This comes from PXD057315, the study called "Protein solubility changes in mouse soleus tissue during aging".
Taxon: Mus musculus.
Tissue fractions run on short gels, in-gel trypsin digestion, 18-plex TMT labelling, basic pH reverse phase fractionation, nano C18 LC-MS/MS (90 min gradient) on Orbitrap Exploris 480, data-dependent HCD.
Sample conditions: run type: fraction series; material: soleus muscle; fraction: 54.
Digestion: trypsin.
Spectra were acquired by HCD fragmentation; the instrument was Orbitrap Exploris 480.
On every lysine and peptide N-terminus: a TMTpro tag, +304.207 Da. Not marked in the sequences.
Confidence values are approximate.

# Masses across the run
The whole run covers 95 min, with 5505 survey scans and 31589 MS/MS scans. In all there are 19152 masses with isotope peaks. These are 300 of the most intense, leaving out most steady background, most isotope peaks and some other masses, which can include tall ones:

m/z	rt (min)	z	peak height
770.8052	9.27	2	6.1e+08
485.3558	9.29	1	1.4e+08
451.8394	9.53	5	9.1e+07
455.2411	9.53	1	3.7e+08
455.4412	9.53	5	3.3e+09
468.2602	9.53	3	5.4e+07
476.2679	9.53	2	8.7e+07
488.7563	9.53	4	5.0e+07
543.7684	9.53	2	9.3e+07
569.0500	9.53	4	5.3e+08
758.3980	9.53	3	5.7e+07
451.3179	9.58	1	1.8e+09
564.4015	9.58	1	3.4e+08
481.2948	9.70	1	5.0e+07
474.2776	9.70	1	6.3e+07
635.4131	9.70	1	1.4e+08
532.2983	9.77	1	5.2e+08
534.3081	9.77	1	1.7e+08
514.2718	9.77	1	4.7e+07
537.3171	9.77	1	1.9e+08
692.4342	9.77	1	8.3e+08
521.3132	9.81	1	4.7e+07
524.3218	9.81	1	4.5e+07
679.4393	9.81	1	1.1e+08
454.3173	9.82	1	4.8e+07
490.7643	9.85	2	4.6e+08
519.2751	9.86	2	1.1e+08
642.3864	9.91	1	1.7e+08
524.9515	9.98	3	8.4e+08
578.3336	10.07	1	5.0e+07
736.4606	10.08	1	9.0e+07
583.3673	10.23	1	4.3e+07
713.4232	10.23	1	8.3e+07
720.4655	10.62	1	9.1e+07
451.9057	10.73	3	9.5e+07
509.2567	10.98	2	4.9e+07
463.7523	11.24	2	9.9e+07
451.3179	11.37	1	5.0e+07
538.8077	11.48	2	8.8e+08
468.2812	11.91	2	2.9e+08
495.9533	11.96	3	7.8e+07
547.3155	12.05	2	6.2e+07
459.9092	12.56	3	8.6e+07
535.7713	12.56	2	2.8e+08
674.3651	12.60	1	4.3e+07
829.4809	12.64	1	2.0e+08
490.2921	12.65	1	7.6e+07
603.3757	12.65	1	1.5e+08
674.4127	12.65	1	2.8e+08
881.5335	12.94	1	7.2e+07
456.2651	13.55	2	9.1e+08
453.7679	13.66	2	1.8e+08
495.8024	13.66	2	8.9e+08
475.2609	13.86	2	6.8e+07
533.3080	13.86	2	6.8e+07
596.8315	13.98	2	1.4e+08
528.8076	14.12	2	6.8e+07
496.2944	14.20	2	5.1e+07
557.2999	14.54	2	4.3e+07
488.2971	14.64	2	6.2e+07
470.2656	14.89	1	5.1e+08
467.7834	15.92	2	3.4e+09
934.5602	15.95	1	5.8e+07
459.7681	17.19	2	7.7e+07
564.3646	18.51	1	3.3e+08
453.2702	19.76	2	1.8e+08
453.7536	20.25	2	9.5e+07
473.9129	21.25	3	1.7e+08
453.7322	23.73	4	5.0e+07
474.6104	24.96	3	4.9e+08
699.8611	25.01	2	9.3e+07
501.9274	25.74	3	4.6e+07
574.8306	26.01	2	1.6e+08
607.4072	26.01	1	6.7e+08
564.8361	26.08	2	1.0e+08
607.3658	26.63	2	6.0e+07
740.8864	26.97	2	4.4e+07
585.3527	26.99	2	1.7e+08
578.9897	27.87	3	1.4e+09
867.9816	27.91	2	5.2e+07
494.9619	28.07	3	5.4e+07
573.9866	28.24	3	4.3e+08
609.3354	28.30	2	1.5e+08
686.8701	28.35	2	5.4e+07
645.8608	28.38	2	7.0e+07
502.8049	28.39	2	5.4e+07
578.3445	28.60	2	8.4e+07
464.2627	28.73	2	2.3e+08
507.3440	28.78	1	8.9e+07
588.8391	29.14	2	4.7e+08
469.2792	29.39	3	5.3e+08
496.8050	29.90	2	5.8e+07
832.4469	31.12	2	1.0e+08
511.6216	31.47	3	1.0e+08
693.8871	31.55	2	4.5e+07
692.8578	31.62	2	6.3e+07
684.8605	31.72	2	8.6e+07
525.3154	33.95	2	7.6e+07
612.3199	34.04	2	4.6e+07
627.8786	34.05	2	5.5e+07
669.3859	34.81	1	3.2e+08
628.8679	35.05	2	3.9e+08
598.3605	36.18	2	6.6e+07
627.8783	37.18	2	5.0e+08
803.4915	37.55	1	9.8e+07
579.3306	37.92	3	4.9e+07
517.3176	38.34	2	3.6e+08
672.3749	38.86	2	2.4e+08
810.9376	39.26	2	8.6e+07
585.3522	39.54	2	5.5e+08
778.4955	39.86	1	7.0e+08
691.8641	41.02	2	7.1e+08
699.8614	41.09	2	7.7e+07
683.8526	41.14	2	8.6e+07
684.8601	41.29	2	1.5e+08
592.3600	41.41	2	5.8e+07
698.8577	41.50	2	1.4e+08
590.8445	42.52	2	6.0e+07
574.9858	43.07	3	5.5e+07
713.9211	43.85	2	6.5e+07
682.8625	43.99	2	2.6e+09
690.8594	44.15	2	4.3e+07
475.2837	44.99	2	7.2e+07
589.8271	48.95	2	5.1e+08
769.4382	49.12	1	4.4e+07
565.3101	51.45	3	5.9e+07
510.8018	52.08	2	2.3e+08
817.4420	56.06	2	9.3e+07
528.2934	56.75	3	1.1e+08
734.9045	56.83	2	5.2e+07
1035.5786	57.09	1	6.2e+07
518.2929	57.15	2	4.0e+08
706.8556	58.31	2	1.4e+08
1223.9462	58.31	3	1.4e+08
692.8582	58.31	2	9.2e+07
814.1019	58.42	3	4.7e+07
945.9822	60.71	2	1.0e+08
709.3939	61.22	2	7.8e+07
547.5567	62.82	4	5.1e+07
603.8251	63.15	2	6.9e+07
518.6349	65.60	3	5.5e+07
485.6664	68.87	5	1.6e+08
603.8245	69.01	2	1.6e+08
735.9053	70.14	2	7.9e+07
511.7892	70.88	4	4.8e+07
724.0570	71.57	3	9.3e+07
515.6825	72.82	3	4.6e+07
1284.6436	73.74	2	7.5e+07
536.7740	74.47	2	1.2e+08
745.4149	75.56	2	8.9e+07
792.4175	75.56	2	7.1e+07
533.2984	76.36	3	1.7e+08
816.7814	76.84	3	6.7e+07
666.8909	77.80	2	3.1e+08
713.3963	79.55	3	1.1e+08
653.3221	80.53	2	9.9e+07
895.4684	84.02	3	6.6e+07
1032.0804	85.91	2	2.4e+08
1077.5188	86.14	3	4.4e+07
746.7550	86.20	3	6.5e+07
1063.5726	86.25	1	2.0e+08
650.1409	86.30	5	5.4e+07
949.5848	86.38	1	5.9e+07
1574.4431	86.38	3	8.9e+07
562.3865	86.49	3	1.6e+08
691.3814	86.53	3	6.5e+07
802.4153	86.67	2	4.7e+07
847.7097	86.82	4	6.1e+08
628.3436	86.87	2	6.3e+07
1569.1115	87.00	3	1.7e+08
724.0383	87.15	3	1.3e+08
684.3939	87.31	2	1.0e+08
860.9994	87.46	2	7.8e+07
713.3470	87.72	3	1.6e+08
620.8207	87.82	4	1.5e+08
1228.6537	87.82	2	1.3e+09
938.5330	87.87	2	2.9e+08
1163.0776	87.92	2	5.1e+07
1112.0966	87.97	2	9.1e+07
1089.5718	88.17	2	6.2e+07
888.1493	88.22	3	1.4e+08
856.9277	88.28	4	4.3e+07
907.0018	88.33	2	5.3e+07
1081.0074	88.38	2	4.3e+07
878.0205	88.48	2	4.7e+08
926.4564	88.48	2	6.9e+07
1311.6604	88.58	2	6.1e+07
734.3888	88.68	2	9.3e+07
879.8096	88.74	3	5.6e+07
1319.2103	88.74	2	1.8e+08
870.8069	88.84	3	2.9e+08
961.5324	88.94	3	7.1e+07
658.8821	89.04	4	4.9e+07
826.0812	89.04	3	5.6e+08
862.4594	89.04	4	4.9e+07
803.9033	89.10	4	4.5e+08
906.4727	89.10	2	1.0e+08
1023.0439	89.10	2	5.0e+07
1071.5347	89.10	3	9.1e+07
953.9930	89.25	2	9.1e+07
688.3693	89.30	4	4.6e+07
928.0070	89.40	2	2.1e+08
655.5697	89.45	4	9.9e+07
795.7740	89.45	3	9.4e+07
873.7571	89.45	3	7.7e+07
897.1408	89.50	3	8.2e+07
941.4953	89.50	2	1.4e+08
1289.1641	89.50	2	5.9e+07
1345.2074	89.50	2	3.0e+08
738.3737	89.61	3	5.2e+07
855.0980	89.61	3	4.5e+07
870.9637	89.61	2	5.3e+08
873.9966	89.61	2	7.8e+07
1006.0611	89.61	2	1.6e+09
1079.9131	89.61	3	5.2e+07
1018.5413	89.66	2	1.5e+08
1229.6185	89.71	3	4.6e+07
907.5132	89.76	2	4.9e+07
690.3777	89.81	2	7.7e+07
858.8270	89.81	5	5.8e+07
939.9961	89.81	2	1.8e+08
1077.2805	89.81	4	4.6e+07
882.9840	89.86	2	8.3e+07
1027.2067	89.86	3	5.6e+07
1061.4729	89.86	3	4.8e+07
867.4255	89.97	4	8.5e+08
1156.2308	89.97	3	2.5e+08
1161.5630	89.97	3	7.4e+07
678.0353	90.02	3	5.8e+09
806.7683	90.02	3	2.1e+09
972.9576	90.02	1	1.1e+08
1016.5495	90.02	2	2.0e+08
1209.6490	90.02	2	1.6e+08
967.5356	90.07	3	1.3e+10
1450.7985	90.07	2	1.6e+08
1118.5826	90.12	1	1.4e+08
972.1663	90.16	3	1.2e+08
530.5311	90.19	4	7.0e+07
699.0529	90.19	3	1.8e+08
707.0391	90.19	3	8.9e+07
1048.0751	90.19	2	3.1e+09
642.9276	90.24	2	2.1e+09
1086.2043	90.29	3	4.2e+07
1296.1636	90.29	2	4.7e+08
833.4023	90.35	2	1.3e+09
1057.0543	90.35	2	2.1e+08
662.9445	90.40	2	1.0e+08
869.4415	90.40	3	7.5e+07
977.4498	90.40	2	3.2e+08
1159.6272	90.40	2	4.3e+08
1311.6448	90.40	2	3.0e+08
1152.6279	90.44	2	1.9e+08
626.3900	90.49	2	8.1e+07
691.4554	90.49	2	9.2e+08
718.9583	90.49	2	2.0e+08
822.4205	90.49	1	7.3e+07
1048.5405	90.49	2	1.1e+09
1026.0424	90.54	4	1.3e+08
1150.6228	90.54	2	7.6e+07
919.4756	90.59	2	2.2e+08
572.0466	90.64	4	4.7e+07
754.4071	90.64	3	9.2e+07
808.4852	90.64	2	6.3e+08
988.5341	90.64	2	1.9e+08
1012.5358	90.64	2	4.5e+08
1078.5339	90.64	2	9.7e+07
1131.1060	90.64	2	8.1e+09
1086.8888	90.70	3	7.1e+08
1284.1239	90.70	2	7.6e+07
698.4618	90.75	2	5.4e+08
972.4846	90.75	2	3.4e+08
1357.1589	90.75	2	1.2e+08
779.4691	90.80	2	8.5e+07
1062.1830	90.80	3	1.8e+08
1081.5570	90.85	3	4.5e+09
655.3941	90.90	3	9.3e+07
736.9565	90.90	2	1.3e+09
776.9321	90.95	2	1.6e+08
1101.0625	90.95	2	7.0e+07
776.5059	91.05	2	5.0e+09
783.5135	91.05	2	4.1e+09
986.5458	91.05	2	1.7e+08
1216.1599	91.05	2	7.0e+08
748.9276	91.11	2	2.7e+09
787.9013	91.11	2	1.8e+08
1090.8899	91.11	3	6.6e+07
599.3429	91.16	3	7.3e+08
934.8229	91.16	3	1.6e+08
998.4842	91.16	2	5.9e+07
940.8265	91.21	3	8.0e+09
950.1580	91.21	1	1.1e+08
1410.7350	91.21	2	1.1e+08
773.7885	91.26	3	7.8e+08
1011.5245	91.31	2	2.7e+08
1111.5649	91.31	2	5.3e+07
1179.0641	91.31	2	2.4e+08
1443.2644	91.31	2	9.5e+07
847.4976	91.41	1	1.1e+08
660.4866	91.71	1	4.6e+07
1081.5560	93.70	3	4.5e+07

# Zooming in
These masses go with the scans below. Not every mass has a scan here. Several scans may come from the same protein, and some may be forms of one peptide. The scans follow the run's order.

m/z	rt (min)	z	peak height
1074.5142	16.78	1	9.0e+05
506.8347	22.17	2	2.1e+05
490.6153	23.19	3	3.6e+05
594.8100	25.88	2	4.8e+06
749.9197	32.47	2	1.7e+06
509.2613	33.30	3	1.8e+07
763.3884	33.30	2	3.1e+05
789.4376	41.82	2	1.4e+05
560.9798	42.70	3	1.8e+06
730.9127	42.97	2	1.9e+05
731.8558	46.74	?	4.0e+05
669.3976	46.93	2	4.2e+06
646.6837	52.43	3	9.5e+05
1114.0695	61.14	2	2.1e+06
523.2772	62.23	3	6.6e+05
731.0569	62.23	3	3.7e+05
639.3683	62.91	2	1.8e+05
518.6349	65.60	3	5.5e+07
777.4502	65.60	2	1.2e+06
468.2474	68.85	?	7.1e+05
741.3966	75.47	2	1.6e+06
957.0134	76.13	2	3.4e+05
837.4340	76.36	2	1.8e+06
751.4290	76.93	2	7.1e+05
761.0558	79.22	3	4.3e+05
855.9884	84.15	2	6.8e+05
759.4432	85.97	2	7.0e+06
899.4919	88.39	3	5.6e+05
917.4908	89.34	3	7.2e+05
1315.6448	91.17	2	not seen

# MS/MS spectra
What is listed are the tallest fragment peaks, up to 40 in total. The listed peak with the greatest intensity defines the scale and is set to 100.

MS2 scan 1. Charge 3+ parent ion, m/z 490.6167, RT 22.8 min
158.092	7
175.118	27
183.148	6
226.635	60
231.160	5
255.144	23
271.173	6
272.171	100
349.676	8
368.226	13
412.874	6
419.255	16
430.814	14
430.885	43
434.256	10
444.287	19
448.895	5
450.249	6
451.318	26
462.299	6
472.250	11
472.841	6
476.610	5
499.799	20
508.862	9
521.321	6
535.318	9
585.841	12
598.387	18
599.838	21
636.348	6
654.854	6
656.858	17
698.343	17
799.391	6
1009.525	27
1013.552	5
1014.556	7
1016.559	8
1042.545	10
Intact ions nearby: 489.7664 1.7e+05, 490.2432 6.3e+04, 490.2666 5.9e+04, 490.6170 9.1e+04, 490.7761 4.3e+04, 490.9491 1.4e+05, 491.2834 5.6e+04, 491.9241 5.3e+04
What each peak is:
175.118 y1
272.171 y2
472.250 y4
698.343 y6
349.676 y6^2
799.391 y7
1009.525 y9
231.160 b1^2
499.799 b6^2
535.318 b7^2
599.838 b8^2
158.092 y1-NH3
255.144 y2-NH3
271.173 b2-NH3^2
Likeliest peptide: RPLTPEAEPR [confident, 99%]

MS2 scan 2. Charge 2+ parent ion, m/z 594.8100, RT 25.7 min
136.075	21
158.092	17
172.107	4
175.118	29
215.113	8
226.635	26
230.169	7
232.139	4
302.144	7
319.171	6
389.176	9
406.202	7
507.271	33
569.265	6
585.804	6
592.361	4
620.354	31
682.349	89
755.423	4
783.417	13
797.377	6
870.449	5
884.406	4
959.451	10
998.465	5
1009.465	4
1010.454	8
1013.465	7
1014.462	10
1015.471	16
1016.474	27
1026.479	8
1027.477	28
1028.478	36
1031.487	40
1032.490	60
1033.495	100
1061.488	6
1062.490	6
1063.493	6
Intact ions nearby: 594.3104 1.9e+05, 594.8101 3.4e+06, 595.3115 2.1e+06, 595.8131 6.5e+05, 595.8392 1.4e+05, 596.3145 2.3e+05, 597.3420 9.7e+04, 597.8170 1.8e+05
What each peak is:
175.118 y1
232.139 y2
319.171 y3
406.202 y4
569.265 y5
682.349 y6
797.377 y7
507.271 b2
620.354 b3
783.417 b4
870.449 b5
158.092 y1-NH3
215.113 y2-NH3
302.144 y3-NH3
389.176 y4-NH3
592.361 a3
755.423 a4
585.804 precursor-H2O^2
136.075 imm(Y)
Likeliest peptide: SDLYSSGR [confident, 99%]

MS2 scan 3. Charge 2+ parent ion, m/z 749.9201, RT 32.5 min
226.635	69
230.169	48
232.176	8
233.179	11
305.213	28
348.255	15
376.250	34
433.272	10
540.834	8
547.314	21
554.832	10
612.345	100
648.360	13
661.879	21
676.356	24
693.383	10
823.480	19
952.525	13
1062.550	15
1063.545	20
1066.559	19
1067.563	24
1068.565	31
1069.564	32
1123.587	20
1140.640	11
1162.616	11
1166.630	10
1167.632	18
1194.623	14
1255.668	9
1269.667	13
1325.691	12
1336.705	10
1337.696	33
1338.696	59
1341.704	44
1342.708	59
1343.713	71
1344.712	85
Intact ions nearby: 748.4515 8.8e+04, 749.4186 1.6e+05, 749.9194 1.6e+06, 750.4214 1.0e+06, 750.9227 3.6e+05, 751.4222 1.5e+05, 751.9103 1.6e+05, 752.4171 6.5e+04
What each peak is:
823.480 y5
952.525 y6
1066.559 y7
1123.587 y8
376.250 b1
433.272 b2
547.314 b3
676.356 b4
554.832 b5^2
612.345 b6^2
661.879 b7^2
348.255 a1
648.360 a4
305.213 whole tag
1067.563 y7 isotope
1068.565 y7 2nd isotope
1069.564 y7 3rd isotope
Likeliest peptide: AGNEKDVSA [confident, 99%]

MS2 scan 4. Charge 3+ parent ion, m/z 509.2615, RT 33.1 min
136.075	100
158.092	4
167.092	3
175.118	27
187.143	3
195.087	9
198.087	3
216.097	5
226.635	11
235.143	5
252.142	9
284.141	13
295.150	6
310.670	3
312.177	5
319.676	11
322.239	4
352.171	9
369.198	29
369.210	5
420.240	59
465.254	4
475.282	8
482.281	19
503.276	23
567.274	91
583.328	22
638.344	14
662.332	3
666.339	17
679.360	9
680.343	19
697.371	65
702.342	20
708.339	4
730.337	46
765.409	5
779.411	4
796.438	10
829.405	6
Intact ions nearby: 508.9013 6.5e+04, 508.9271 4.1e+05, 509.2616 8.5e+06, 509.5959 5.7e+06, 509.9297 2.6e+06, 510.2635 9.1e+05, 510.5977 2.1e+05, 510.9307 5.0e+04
What each peak is:
175.118 y1
312.177 y2
369.198 y3
482.281 y4
583.328 y5
697.371 y6
796.438 y7
420.240 b1
567.274 b2
730.337 b3
829.405 b4
158.092 y1-NH3
295.150 y2-NH3
352.171 y3-NH3
465.254 y4-NH3
679.360 y6-H2O
680.343 y6-NH3
779.411 y7-NH3
503.276 b2-CH4SO
666.339 b3-CH4SO
765.409 b4-CH4SO
702.342 a3
167.092 int. GH-CO
195.087 int. GH
198.087 int. NT-H2O
216.097 int. NT
136.075 imm(Y)
Likeliest peptide: DM(+15.99)YVNTIGHR [confident, 99%]

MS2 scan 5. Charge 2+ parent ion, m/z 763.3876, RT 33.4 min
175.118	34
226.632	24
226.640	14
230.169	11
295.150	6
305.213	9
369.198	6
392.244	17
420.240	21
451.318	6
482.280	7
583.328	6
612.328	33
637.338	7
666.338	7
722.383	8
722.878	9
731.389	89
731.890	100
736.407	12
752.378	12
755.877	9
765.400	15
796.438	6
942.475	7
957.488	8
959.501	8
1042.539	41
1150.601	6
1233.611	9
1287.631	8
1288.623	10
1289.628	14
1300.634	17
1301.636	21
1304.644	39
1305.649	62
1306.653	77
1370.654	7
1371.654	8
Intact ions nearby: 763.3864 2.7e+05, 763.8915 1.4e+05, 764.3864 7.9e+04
The same neutral mass as scan 4, in a different charge state and at about the same time. Shared peaks include scan 4's b1, y1, y3, y4, y5 and y7.
What each peak is:
175.118 y1
369.198 y3
482.280 y4
583.328 y5
796.438 y7
959.501 y8
420.240 b1
295.150 y2-NH3
942.475 y8-NH3
1042.539 y9-CH4SO
666.338 b3-CH4SO
1150.601 b8-CH4SO
392.244 a1
731.389 precursor-CH4SO^2
305.213 whole tag
731.890 precursor-CH4SO^2 isotope
Likeliest peptide: DM(+15.99)YVNTIGHR [fairly confident, 90%]

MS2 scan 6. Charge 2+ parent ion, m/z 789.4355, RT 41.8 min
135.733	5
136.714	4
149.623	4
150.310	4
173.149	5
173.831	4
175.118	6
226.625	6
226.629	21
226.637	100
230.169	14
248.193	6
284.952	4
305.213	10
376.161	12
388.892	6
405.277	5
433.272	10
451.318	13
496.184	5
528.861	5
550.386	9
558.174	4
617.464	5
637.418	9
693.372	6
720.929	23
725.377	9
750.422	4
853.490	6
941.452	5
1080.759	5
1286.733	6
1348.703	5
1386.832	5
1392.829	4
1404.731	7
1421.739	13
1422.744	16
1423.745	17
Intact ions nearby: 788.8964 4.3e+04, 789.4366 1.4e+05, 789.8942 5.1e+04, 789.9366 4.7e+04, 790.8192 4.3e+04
What each peak is:
451.318 y1
550.386 y2
637.418 y3
853.490 y5
433.272 b1
725.377 b3
941.452 b5
405.277 a1
305.213 whole tag
Likeliest peptide: QYESESVK [confident, 99%]

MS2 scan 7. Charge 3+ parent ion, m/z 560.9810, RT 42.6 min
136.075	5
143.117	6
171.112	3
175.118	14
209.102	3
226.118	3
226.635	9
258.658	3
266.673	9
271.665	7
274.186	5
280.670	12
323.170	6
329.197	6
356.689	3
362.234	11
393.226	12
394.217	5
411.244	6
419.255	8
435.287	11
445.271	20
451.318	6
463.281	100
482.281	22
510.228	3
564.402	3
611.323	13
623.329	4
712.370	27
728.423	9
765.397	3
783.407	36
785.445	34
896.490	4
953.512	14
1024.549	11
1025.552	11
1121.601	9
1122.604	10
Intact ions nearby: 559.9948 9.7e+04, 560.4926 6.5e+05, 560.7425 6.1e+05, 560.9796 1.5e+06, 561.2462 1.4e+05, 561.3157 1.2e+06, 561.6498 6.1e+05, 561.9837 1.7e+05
What each peak is:
175.118 y1
274.186 y2
411.244 y3
482.281 y4
611.323 y5
712.370 y6
356.689 y6^2
783.407 y7
896.490 y8
953.512 y9
1024.549 y10
1121.601 y11
362.234 b1
463.281 b2
728.423 b5
785.445 b6
394.217 y3-NH3
765.397 y7-H2O
445.271 b2-H2O
435.287 a2
143.117 int. GL-CO
171.112 int. GL
209.102 int. AH
226.118 int. PAG
323.170 int. PPAG
1025.552 y10 isotope
1122.604 y11 isotope
Likeliest peptide: GTPPAGLATEAHVR [confident, 99%]

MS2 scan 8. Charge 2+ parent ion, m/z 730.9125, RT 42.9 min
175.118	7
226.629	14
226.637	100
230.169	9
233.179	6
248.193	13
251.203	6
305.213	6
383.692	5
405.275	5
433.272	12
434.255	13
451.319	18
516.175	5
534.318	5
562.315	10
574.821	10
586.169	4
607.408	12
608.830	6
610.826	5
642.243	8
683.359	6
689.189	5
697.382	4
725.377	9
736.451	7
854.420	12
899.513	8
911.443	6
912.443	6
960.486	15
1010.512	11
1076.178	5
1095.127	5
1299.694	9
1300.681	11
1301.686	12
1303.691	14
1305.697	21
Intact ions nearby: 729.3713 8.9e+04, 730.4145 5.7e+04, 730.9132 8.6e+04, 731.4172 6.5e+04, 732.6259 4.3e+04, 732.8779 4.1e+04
What each peak is:
451.319 y1
607.408 y3
736.451 y4
899.513 y5
433.272 b1
562.315 b2
725.377 b3
854.420 b4
911.443 b5
1010.512 b6
405.275 a1
534.318 a2
697.382 a3
305.213 whole tag
912.443 b5 isotope
Likeliest peptide: QEYEGVK [confident, 99%]

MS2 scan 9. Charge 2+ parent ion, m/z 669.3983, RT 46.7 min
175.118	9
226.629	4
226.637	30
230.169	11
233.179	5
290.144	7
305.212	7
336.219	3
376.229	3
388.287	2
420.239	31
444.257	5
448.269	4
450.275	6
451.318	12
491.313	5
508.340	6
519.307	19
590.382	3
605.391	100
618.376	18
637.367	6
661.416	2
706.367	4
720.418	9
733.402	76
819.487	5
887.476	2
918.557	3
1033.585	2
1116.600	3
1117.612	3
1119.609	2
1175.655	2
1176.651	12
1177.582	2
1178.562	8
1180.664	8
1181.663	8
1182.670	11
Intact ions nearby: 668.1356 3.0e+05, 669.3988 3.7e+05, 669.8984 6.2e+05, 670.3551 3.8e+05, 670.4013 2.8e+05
What each peak is:
451.318 y1
508.340 y2
605.391 y3
720.418 y4
819.487 y5
918.557 y6
420.239 b1
519.307 b2
618.376 b3
733.402 b4
887.476 b6
491.313 a2
590.382 a3
305.212 whole tag
Likeliest peptide: DVVDPGK [confident, 99%]

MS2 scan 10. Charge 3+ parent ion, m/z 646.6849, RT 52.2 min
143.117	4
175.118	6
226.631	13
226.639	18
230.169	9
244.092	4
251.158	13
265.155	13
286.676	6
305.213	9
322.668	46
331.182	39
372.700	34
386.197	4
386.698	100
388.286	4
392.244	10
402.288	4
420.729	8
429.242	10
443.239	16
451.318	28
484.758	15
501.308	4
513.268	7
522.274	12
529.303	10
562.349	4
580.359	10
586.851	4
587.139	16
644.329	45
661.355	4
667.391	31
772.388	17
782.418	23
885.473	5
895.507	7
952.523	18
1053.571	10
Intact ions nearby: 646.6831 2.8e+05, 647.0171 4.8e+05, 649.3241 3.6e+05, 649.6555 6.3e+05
What each peak is:
451.318 y1
580.359 y2
667.391 y3
782.418 y4
895.507 y5
952.523 y6
1053.571 y7
392.244 b1
529.303 b2
265.155 b2^2
644.329 b3
322.668 b3^2
772.388 b4
386.698 b4^2
885.473 b5
443.239 b5^2
522.274 b7^2
562.349 y2-H2O
484.758 b6-H2O^2
513.268 b7-H2O^2
501.308 a2
244.092 int. DQ
305.213 whole tag
Likeliest peptide: SHDQLTGLDSEK [confident, 99%]

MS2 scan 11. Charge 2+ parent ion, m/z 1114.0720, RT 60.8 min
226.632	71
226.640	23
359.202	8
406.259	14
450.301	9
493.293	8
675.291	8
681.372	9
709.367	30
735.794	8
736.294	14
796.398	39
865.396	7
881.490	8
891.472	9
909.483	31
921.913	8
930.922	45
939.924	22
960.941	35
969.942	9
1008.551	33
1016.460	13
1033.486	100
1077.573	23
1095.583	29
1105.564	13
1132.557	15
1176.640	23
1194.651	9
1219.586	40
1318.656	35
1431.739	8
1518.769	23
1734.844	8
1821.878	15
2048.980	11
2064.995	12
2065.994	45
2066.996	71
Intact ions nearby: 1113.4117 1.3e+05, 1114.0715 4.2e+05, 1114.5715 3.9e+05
What each peak is:
359.202 y3
865.396 y9
1033.486 y11
1132.557 y12
1219.586 y13
1318.656 y14
1431.739 y15
1518.769 y16
1734.844 y18
1821.878 y19
406.259 b1
493.293 b2
709.367 b4
796.398 b5
909.483 b6
1008.551 b7
1095.583 b8
1194.651 b9
1016.460 y11-NH3
891.472 b6-H2O
1077.573 b8-H2O
1176.640 b9-H2O
681.372 a4
881.490 a6
1105.564 precursor-NH3^2
Likeliest peptide: TSSESIVSVPASSTSGSPSR [confident, 99%]

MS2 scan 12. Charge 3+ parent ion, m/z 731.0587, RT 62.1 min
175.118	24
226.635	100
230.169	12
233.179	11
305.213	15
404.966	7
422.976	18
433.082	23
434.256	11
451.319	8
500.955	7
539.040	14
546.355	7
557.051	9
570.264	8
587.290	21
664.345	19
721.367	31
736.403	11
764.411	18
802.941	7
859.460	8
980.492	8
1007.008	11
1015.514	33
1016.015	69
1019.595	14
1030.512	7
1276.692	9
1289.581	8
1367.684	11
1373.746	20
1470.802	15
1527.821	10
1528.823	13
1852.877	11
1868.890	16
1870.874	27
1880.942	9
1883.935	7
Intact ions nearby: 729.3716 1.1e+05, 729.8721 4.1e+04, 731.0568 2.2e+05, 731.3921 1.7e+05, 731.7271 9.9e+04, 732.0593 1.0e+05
What each peak is:
175.118 y1
587.290 y4
1019.595 y5
1276.692 y8
1373.746 y9
1470.802 y10
1527.821 y11
764.411 y11^2
434.256 b1
664.345 b3
721.367 b4
802.941 b10^2
570.264 y4-NH3
305.213 whole tag
1528.823 y11 isotope
Likeliest peptide: ETEGPPGAEKPWER [confident, 99%]

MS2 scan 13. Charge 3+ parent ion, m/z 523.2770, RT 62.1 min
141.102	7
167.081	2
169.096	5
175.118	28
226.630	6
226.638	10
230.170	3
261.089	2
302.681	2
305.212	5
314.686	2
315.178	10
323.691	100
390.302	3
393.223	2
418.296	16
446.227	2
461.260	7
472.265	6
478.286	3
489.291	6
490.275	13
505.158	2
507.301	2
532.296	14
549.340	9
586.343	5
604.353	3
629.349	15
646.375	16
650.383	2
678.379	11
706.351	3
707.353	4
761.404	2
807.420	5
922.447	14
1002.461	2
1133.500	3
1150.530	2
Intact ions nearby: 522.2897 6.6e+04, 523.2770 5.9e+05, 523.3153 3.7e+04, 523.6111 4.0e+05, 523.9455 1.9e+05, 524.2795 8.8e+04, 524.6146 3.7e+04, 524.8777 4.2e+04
What each peak is:
175.118 y1
478.286 y3
646.375 y5
323.691 y5^2
761.404 y6
1150.530 y9
418.296 b1
549.340 b2
678.379 b3
807.420 b4
922.447 b5
461.260 y3-NH3
532.296 y4-NH3
629.349 y5-NH3
315.178 y5-NH3^2
1002.461 y8-NH3
1133.500 y9-NH3
390.302 a1
650.383 a3
141.102 int. PA-CO
169.096 int. PA
261.089 int. ME
472.265 int. PAFR
505.158 int. MEED
305.212 whole tag
Likeliest peptide: LMEEDPAFRR [confident, 99%]

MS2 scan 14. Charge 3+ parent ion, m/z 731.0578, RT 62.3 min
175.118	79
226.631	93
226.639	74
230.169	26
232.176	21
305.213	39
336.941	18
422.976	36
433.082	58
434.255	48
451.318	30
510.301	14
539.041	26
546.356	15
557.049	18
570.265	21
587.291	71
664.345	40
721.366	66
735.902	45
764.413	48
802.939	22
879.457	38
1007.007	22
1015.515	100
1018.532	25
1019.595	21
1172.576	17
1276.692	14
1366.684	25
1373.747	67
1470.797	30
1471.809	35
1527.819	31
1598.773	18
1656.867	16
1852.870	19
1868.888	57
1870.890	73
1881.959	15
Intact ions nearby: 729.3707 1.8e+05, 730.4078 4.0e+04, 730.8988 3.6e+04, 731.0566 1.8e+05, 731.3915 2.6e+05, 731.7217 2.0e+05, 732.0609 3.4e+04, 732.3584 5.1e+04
The same precursor as scan 12 and at about the same time. The peaks in common include scan 12's y1, y4, y5, y8, y9, y10, y11 and y11^2.
What each peak is:
175.118 y1
587.291 y4
1019.595 y5
510.301 y5^2
1276.692 y8
1373.747 y9
1470.797 y10
735.902 y10^2
1527.819 y11
764.413 y11^2
1656.867 y12
879.457 y13^2
434.255 b1
664.345 b3
721.366 b4
1172.576 b9
802.939 b10^2
570.265 y4-NH3
305.213 whole tag
1471.809 y10 isotope
Likeliest peptide: ETEGPPGAEKPWER [confident, 99%]

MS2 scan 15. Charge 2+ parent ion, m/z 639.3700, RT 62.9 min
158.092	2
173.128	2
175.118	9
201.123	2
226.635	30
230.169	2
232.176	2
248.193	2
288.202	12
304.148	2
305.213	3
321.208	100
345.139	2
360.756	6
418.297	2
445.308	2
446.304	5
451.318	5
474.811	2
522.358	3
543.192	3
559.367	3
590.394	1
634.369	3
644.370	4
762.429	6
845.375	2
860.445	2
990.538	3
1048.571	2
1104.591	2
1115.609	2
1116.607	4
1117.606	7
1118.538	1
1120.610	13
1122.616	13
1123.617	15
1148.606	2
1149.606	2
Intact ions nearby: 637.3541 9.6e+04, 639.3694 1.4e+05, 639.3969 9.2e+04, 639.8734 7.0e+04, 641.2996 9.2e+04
What each peak is:
175.118 y1
288.202 y2
644.370 y5
860.445 y7
418.297 b1
634.369 b3
762.429 b4
990.538 b6
158.092 y1-NH3
305.213 whole tag
Likeliest peptide: LSEQVELR [confident, 99%]

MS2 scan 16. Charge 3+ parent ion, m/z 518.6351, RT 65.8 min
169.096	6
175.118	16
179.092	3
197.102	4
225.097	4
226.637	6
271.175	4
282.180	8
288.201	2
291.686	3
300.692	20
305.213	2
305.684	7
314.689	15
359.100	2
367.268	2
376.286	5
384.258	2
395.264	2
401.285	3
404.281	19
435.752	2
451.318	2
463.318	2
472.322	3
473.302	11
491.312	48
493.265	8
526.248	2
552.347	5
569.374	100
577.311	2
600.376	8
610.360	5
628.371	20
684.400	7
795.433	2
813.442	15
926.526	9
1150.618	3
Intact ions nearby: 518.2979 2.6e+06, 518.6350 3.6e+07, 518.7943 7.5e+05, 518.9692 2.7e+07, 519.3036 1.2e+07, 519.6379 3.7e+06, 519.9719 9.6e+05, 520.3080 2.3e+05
What each peak is:
175.118 y1
288.201 y2
401.285 y3
472.322 y4
569.374 y5
684.400 y6
813.442 y7
926.526 y8
1150.618 y10
404.281 b1
491.312 b2
628.371 b3
314.689 b3^2
435.752 b5^2
493.265 b6^2
577.311 b8^2
271.175 y2-NH3
384.258 y3-NH3
552.347 y5-NH3
795.433 y7-H2O
473.302 b2-H2O
610.360 b3-H2O
305.684 b3-H2O^2
376.286 a1
463.318 a2
600.376 a3
169.096 int. PA
197.102 int. SH-CO
225.097 int. SH
282.180 int. PAL
395.264 int. PALI
305.213 whole tag
Likeliest peptide: VSHIEDPALIR [confident, 99%]

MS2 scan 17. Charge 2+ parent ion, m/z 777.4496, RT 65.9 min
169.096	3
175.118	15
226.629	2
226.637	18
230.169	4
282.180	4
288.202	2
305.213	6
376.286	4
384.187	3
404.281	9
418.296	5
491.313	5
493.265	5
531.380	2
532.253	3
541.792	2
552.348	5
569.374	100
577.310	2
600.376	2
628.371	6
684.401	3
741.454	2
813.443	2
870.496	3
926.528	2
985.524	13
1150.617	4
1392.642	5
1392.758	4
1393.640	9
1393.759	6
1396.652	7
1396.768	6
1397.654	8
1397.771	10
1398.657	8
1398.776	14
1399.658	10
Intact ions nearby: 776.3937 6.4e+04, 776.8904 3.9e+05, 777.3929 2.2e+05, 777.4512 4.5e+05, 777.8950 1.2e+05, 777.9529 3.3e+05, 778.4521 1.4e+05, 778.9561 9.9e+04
Same neutral mass as scan 16, at another charge and at about the same time. Shared peaks include scan 16's b8^2, y1, y2, y5, y6, y7, y8 and y10.
What each peak is:
175.118 y1
288.202 y2
569.374 y5
684.401 y6
813.443 y7
926.528 y8
1150.617 y10
404.281 b1
491.313 b2
628.371 b3
741.454 b4
870.496 b5
985.524 b6
493.265 b6^2
541.792 b7^2
577.310 b8^2
552.348 y5-NH3
376.286 a1
600.376 a3
169.096 int. PA
282.180 int. PAL
305.213 whole tag
Likeliest peptide: VSHIEDPALIR [confident, 99%]

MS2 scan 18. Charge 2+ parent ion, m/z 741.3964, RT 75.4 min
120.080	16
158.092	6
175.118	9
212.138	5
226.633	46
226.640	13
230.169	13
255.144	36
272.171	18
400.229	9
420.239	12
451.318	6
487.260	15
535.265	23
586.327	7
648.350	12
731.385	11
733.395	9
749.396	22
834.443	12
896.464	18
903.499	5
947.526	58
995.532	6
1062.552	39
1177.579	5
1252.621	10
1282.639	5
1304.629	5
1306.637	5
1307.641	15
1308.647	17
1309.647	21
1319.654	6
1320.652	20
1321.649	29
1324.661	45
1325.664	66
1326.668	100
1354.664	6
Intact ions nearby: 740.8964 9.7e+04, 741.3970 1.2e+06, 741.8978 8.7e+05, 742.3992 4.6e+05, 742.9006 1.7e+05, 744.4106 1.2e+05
What each peak is:
175.118 y1
272.171 y2
400.229 y4
487.260 y5
586.327 y6
733.395 y7
834.443 y8
947.526 y9
1062.552 y10
420.239 b1
535.265 b2
648.350 b3
749.396 b4
896.464 b5
995.532 b6
158.092 y1-NH3
255.144 y2-NH3
731.385 b4-H2O
120.080 imm(F)
Likeliest peptide: DDITFVSGAPR [confident, 99%]

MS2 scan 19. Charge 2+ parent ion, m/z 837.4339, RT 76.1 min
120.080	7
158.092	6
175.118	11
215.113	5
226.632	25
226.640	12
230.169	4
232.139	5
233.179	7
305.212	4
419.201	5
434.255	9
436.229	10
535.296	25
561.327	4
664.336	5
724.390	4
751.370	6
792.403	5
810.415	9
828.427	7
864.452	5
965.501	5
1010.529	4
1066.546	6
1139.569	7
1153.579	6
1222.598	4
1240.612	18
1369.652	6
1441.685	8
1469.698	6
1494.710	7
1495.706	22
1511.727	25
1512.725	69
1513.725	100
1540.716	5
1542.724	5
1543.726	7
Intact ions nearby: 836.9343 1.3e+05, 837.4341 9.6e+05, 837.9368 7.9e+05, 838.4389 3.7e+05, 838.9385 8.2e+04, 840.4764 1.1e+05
What each peak is:
175.118 y1
232.139 y2
436.229 y4
535.296 y5
664.336 y6
751.370 y7
864.452 y8
965.501 y9
1066.546 y10
1153.579 y11
1240.612 y12
434.255 b1
810.415 b5
1010.529 b7
1139.569 b8
158.092 y1-NH3
215.113 y2-NH3
419.201 y4-NH3
1222.598 y12-H2O
792.403 b5-H2O
828.427 precursor-H2O^2
120.080 imm(F)
305.212 whole tag
Likeliest peptide: ESSTTLSEVGFGR [confident, 99%]

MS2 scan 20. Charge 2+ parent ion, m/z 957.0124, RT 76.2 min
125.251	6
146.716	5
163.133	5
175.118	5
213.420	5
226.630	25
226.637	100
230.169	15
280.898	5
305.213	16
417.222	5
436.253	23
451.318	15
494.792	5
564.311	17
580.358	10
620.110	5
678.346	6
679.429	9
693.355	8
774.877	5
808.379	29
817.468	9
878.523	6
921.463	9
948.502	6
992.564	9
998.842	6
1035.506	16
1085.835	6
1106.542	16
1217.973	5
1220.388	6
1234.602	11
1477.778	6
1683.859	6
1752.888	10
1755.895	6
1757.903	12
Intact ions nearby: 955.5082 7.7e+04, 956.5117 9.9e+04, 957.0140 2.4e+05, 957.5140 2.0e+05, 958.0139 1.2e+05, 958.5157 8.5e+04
What each peak is:
451.318 y1
580.358 y2
679.429 y3
878.523 y5
992.564 y6
1477.778 y10
436.253 b1
564.311 b2
693.355 b3
808.379 b4
921.463 b5
1035.506 b6
1106.542 b7
1234.602 b8
948.502 precursor-NH3^2
305.213 whole tag
Likeliest peptide: MQEDLNAQVEK [confident, 99%]

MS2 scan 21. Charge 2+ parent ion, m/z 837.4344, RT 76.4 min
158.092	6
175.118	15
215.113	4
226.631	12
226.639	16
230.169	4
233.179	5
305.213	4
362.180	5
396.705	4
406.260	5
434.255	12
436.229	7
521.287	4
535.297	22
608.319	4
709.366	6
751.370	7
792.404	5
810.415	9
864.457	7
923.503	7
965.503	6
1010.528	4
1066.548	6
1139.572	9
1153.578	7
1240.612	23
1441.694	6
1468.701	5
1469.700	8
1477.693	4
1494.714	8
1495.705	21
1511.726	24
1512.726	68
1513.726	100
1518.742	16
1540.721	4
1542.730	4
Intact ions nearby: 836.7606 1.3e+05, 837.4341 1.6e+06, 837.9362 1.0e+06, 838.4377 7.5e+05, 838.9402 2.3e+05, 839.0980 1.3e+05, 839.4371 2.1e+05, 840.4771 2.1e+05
Same precursor as scan 19 and at about the same time. Recurring here: scan 19's y4, y5, y7, y8, y9, y10, y11 and y12.
What each peak is:
175.118 y1
436.229 y4
535.297 y5
751.370 y7
864.457 y8
965.503 y9
1066.548 y10
1153.578 y11
1240.612 y12
434.255 b1
521.287 b2
608.319 b3
709.366 b4
810.415 b5
923.503 b6
1010.528 b7
1139.572 b8
158.092 y1-NH3
215.113 y2-NH3
362.180 y3-NH3
792.404 b5-H2O
406.260 a1
305.213 whole tag
Likeliest peptide: ESSTTLSEVGFGR [confident, 99%]

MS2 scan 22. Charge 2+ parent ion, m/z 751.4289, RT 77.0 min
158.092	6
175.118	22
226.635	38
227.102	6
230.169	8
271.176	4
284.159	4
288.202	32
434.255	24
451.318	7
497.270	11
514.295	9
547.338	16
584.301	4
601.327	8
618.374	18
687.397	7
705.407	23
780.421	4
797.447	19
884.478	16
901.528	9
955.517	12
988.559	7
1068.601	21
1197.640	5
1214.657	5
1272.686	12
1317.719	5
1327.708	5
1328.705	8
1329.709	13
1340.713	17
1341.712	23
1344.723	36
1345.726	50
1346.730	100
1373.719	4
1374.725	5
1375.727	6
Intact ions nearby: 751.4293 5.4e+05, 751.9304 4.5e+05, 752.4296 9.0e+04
What each peak is:
175.118 y1
288.202 y2
514.295 y4
601.327 y5
797.447 y7
884.478 y8
955.517 y9
1068.601 y10
434.255 b1
547.338 b2
618.374 b3
705.407 b4
901.528 b6
988.559 b7
1214.657 b9
158.092 y1-NH3
271.176 y2-NH3
497.270 y4-NH3
584.301 y5-NH3
780.421 y7-NH3
687.397 b4-H2O
227.102 int. PE
284.159 int. SPV
Likeliest peptide: ELASPVSPELR [confident, 99%]

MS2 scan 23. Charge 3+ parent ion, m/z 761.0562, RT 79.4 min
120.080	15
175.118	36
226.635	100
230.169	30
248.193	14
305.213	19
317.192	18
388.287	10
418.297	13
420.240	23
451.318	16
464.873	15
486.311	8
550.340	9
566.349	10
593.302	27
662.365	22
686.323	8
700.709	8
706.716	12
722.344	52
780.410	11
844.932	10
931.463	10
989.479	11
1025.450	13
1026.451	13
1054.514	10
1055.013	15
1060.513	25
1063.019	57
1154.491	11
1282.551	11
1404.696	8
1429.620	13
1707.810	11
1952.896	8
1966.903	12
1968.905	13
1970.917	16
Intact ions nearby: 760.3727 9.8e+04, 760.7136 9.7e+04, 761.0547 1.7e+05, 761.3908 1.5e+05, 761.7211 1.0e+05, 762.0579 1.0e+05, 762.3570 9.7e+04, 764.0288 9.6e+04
What each peak is:
175.118 y1
317.192 y3
593.302 y5
722.344 y6
1025.450 y9
1154.491 y10
1282.551 y11
1429.620 y12
931.463 y13^2
420.240 b1
780.410 b8^2
844.932 b9^2
120.080 imm(F)
305.213 whole tag
1026.451 y9 isotope
Likeliest peptide: DKFQETSDEFEAAR [confident, 99%]

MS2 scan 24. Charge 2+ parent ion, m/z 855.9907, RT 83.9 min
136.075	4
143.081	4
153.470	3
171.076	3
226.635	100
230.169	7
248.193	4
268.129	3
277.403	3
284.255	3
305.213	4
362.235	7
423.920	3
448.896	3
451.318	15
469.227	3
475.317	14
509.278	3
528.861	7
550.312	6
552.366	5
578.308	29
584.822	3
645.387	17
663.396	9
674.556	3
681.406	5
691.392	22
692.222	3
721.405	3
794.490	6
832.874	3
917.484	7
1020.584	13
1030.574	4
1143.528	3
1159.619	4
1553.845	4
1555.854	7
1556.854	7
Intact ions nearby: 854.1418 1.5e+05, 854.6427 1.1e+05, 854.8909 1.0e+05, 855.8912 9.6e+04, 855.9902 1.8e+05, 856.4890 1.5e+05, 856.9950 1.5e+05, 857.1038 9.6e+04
What each peak is:
451.318 y1
552.366 y2
681.406 y3
794.490 y4
1020.584 y6
362.235 b1
578.308 b3
691.392 b4
917.484 b6
1030.574 b7
1159.619 b8
663.396 y3-H2O
550.312 a3
469.227 int. EIPE
305.213 whole tag
Likeliest peptide: GSEIPELETK [confident, 99%]

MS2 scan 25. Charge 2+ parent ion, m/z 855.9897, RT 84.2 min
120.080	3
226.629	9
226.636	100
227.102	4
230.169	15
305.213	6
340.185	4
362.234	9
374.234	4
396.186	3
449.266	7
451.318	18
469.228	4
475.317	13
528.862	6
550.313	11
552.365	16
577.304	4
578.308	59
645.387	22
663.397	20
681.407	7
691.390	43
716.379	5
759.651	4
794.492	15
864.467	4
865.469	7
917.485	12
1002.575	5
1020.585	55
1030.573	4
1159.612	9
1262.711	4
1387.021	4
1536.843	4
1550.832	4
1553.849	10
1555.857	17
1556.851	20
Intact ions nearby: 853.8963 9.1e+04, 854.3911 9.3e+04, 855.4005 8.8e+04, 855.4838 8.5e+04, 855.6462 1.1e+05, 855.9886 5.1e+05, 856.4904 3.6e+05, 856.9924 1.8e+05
The same precursor as scan 24 and at about the same time. Shared peaks include that scan's b6, b7, b8, y1, y2, y3, y4 and y6.
What each peak is:
451.318 y1
552.365 y2
681.407 y3
794.492 y4
1020.585 y6
1262.711 y8
362.234 b1
449.266 b2
578.308 b3
691.390 b4
917.485 b6
1030.573 b7
1159.612 b8
663.397 y3-H2O
1002.575 y6-H2O
550.313 a3
227.102 int. PE
340.185 int. EIP
469.228 int. EIPE
305.213 whole tag
Likeliest peptide: GSEIPELETK [confident, 99%]

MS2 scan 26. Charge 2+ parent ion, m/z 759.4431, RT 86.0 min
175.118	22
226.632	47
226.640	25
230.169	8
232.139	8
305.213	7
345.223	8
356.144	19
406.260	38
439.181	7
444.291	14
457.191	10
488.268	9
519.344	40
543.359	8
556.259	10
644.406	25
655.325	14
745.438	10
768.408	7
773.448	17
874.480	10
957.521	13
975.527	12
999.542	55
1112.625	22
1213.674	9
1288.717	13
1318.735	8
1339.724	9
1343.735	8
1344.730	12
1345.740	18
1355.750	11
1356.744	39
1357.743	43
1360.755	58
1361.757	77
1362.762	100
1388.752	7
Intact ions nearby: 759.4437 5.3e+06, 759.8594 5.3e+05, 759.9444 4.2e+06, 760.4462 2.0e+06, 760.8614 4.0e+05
What each peak is:
175.118 y1
232.139 y2
345.223 y3
444.291 y4
543.359 y5
644.406 y6
773.448 y7
999.542 y9
1112.625 y10
406.260 b1
519.344 b2
745.438 b4
874.480 b5
975.527 b6
957.521 b6-H2O
356.144 int. PEE
457.191 int. PEET
556.259 int. PEETV
655.325 int. PEETVV
305.213 whole tag
Likeliest peptide: TLPEETVVIGR [confident, 99%]

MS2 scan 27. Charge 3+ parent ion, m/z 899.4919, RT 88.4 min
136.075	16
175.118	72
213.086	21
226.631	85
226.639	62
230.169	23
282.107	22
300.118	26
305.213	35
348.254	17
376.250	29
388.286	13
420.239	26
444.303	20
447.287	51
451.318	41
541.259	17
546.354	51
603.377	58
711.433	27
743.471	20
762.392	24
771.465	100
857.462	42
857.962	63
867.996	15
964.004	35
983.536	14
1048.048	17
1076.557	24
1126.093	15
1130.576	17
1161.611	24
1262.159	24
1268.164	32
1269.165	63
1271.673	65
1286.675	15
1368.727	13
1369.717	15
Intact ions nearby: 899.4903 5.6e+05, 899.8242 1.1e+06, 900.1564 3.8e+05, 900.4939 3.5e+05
What each peak is:
175.118 y1
444.303 y3
1286.675 y11
857.462 y15^2
376.250 b1
447.287 b2
546.354 b3
603.377 b4
771.465 b6
983.536 b8
1368.727 y12-NH3
348.254 a1
743.471 a6
282.107 int. PDS-H2O
300.118 int. PDS
541.259 int. PDSLQ
305.213 whole tag
857.962 y15^2 isotope
Likeliest peptide: AAVGPAPDSLQVSAQQAEVELRR [fairly confident, 90%]

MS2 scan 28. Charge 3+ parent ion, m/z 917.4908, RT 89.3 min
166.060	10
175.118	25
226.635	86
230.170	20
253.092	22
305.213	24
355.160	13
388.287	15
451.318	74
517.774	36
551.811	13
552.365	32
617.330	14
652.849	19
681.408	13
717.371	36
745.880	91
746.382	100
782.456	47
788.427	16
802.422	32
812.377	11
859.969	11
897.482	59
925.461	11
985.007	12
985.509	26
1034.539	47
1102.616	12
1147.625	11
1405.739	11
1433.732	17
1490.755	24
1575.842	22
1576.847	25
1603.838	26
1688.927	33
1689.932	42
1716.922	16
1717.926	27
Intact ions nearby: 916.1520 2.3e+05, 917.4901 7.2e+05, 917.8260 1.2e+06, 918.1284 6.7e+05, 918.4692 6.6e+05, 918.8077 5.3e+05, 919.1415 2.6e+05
What each peak is:
451.318 y1
552.365 y2
681.408 y3
782.456 y4
897.482 y5
1034.539 y6
517.774 y6^2
1147.625 y7
1102.616 b7
551.811 b7^2
617.330 b8^2
652.849 b9^2
1433.732 b10
717.371 b10^2
1490.755 b11
745.880 b11^2
1603.838 b12
802.422 b12^2
1716.922 b13
985.007 b15^2
1405.739 a10
1575.842 a12
1688.927 a13
253.092 int. HD
305.213 whole tag
746.382 b11^2 isotope
985.509 b15^2 isotope
1576.847 a12 isotope
1689.932 a13 isotope
1717.926 b13 isotope
Likeliest peptide: ERVEAVNMAEGIIHDTETK [confident, 99%]

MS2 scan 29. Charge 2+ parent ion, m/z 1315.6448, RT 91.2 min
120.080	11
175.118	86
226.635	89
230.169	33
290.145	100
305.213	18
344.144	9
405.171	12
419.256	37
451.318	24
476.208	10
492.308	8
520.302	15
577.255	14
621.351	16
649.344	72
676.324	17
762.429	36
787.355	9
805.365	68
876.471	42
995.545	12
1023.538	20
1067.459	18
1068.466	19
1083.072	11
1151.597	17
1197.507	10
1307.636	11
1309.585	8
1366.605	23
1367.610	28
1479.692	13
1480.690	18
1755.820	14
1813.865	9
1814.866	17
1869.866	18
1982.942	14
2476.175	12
What each peak is:
175.118 y1
290.145 y2
405.171 y3
476.208 y4
577.255 y5
676.324 y6
805.365 y7
1067.459 y9
1309.585 y11
1366.605 y12
1479.692 y13
419.256 b1
520.302 b2
649.344 b3
762.429 b4
876.471 b5
1023.538 b6
1151.597 b7
787.355 y7-H2O
492.308 a2
621.351 a3
995.545 a6
344.144 int. DEV
120.080 imm(F)
305.213 whole tag
1068.466 y9 isotope
1367.610 y12 isotope
1480.690 y13 isotope
Likeliest peptide: NTEINFQLGIEFDEVTADDR [confident, 99%]

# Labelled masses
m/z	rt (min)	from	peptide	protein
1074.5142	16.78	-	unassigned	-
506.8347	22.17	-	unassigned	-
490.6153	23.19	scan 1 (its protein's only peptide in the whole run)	RPLTPEAEPR	Sts (rests on one peptide)
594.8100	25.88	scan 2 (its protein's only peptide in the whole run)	SDLYSSGR	Rbmx (or a close relative) (rests on one peptide)
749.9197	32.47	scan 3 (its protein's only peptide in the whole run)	AGNEKDVSA	Cdc37 (rests on one peptide)
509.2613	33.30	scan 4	DM(+15.99)YVNTIGHR	Eci1
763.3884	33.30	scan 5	DM(+15.99)YVNTIGHR	Eci1
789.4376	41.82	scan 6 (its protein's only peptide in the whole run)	QYESESVK	Dop1b (rests on one peptide)
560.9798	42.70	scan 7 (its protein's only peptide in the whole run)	GTPPAGLATEAHVR	Endod1 (rests on one peptide)
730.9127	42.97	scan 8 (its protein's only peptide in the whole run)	QEYEGVK	Smc5 (rests on one peptide)
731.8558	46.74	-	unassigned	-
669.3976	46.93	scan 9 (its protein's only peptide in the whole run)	DVVDPGK	Flnc (rests on one peptide)
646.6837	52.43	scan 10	SHDQLTGLDSEK	Kif1c
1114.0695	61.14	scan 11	TSSESIVSVPASSTSGSPSR	Ablim2
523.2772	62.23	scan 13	LMEEDPAFRR	Kif1c
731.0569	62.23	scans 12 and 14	ETEGPPGAEKPWER	Uncharacterized protein C4orf54 homolog (E0CYV9)
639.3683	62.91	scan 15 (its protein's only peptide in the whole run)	LSEQVELR	Pnpla2 (rests on one peptide)
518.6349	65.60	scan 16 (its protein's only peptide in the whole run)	VSHIEDPALIR	Ndufb4 (rests on one peptide)
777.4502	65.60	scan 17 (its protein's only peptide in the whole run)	VSHIEDPALIR	Ndufb4 (rests on one peptide)
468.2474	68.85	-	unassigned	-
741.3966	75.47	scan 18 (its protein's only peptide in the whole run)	DDITFVSGAPR	Itga6 (rests on one peptide)
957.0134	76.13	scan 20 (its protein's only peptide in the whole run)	MQEDLNAQVEK	Selenos (rests on one peptide)
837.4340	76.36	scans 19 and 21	ESSTTLSEVGFGR	Uncharacterized protein C4orf54 homolog (E0CYV9)
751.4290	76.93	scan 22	ELASPVSPELR	Ubr4
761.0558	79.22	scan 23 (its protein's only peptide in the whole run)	DKFQETSDEFEAAR	Smc1a (rests on one peptide)
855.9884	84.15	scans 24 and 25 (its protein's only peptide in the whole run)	GSEIPELETK	Ehbp1l1 (rests on one peptide)
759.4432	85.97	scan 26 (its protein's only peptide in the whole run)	TLPEETVVIGR	Fbxo6 (rests on one peptide)
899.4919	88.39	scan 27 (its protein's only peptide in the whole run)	AAVGPAPDSLQVSAQQAEVELRR	Rilp (rests on one peptide)
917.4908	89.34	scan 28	ERVEAVNMAEGIIHDTETK	Hspa9
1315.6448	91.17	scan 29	NTEINFQLGIEFDEVTADDR	Fabp3

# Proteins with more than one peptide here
- Scans 10 and 13: 2 peptides of Kinesin-like protein KIF1C (Kif1c, O35071). These scans cover residues 229-240 and 926-935 of its 1100 residues.
- Scans 12, 14, 19 and 21: 2 peptides of Uncharacterized protein C4orf54 homolog (E0CYV9). These scans cover residues 636-648 and 836-849 of its 1786 residues.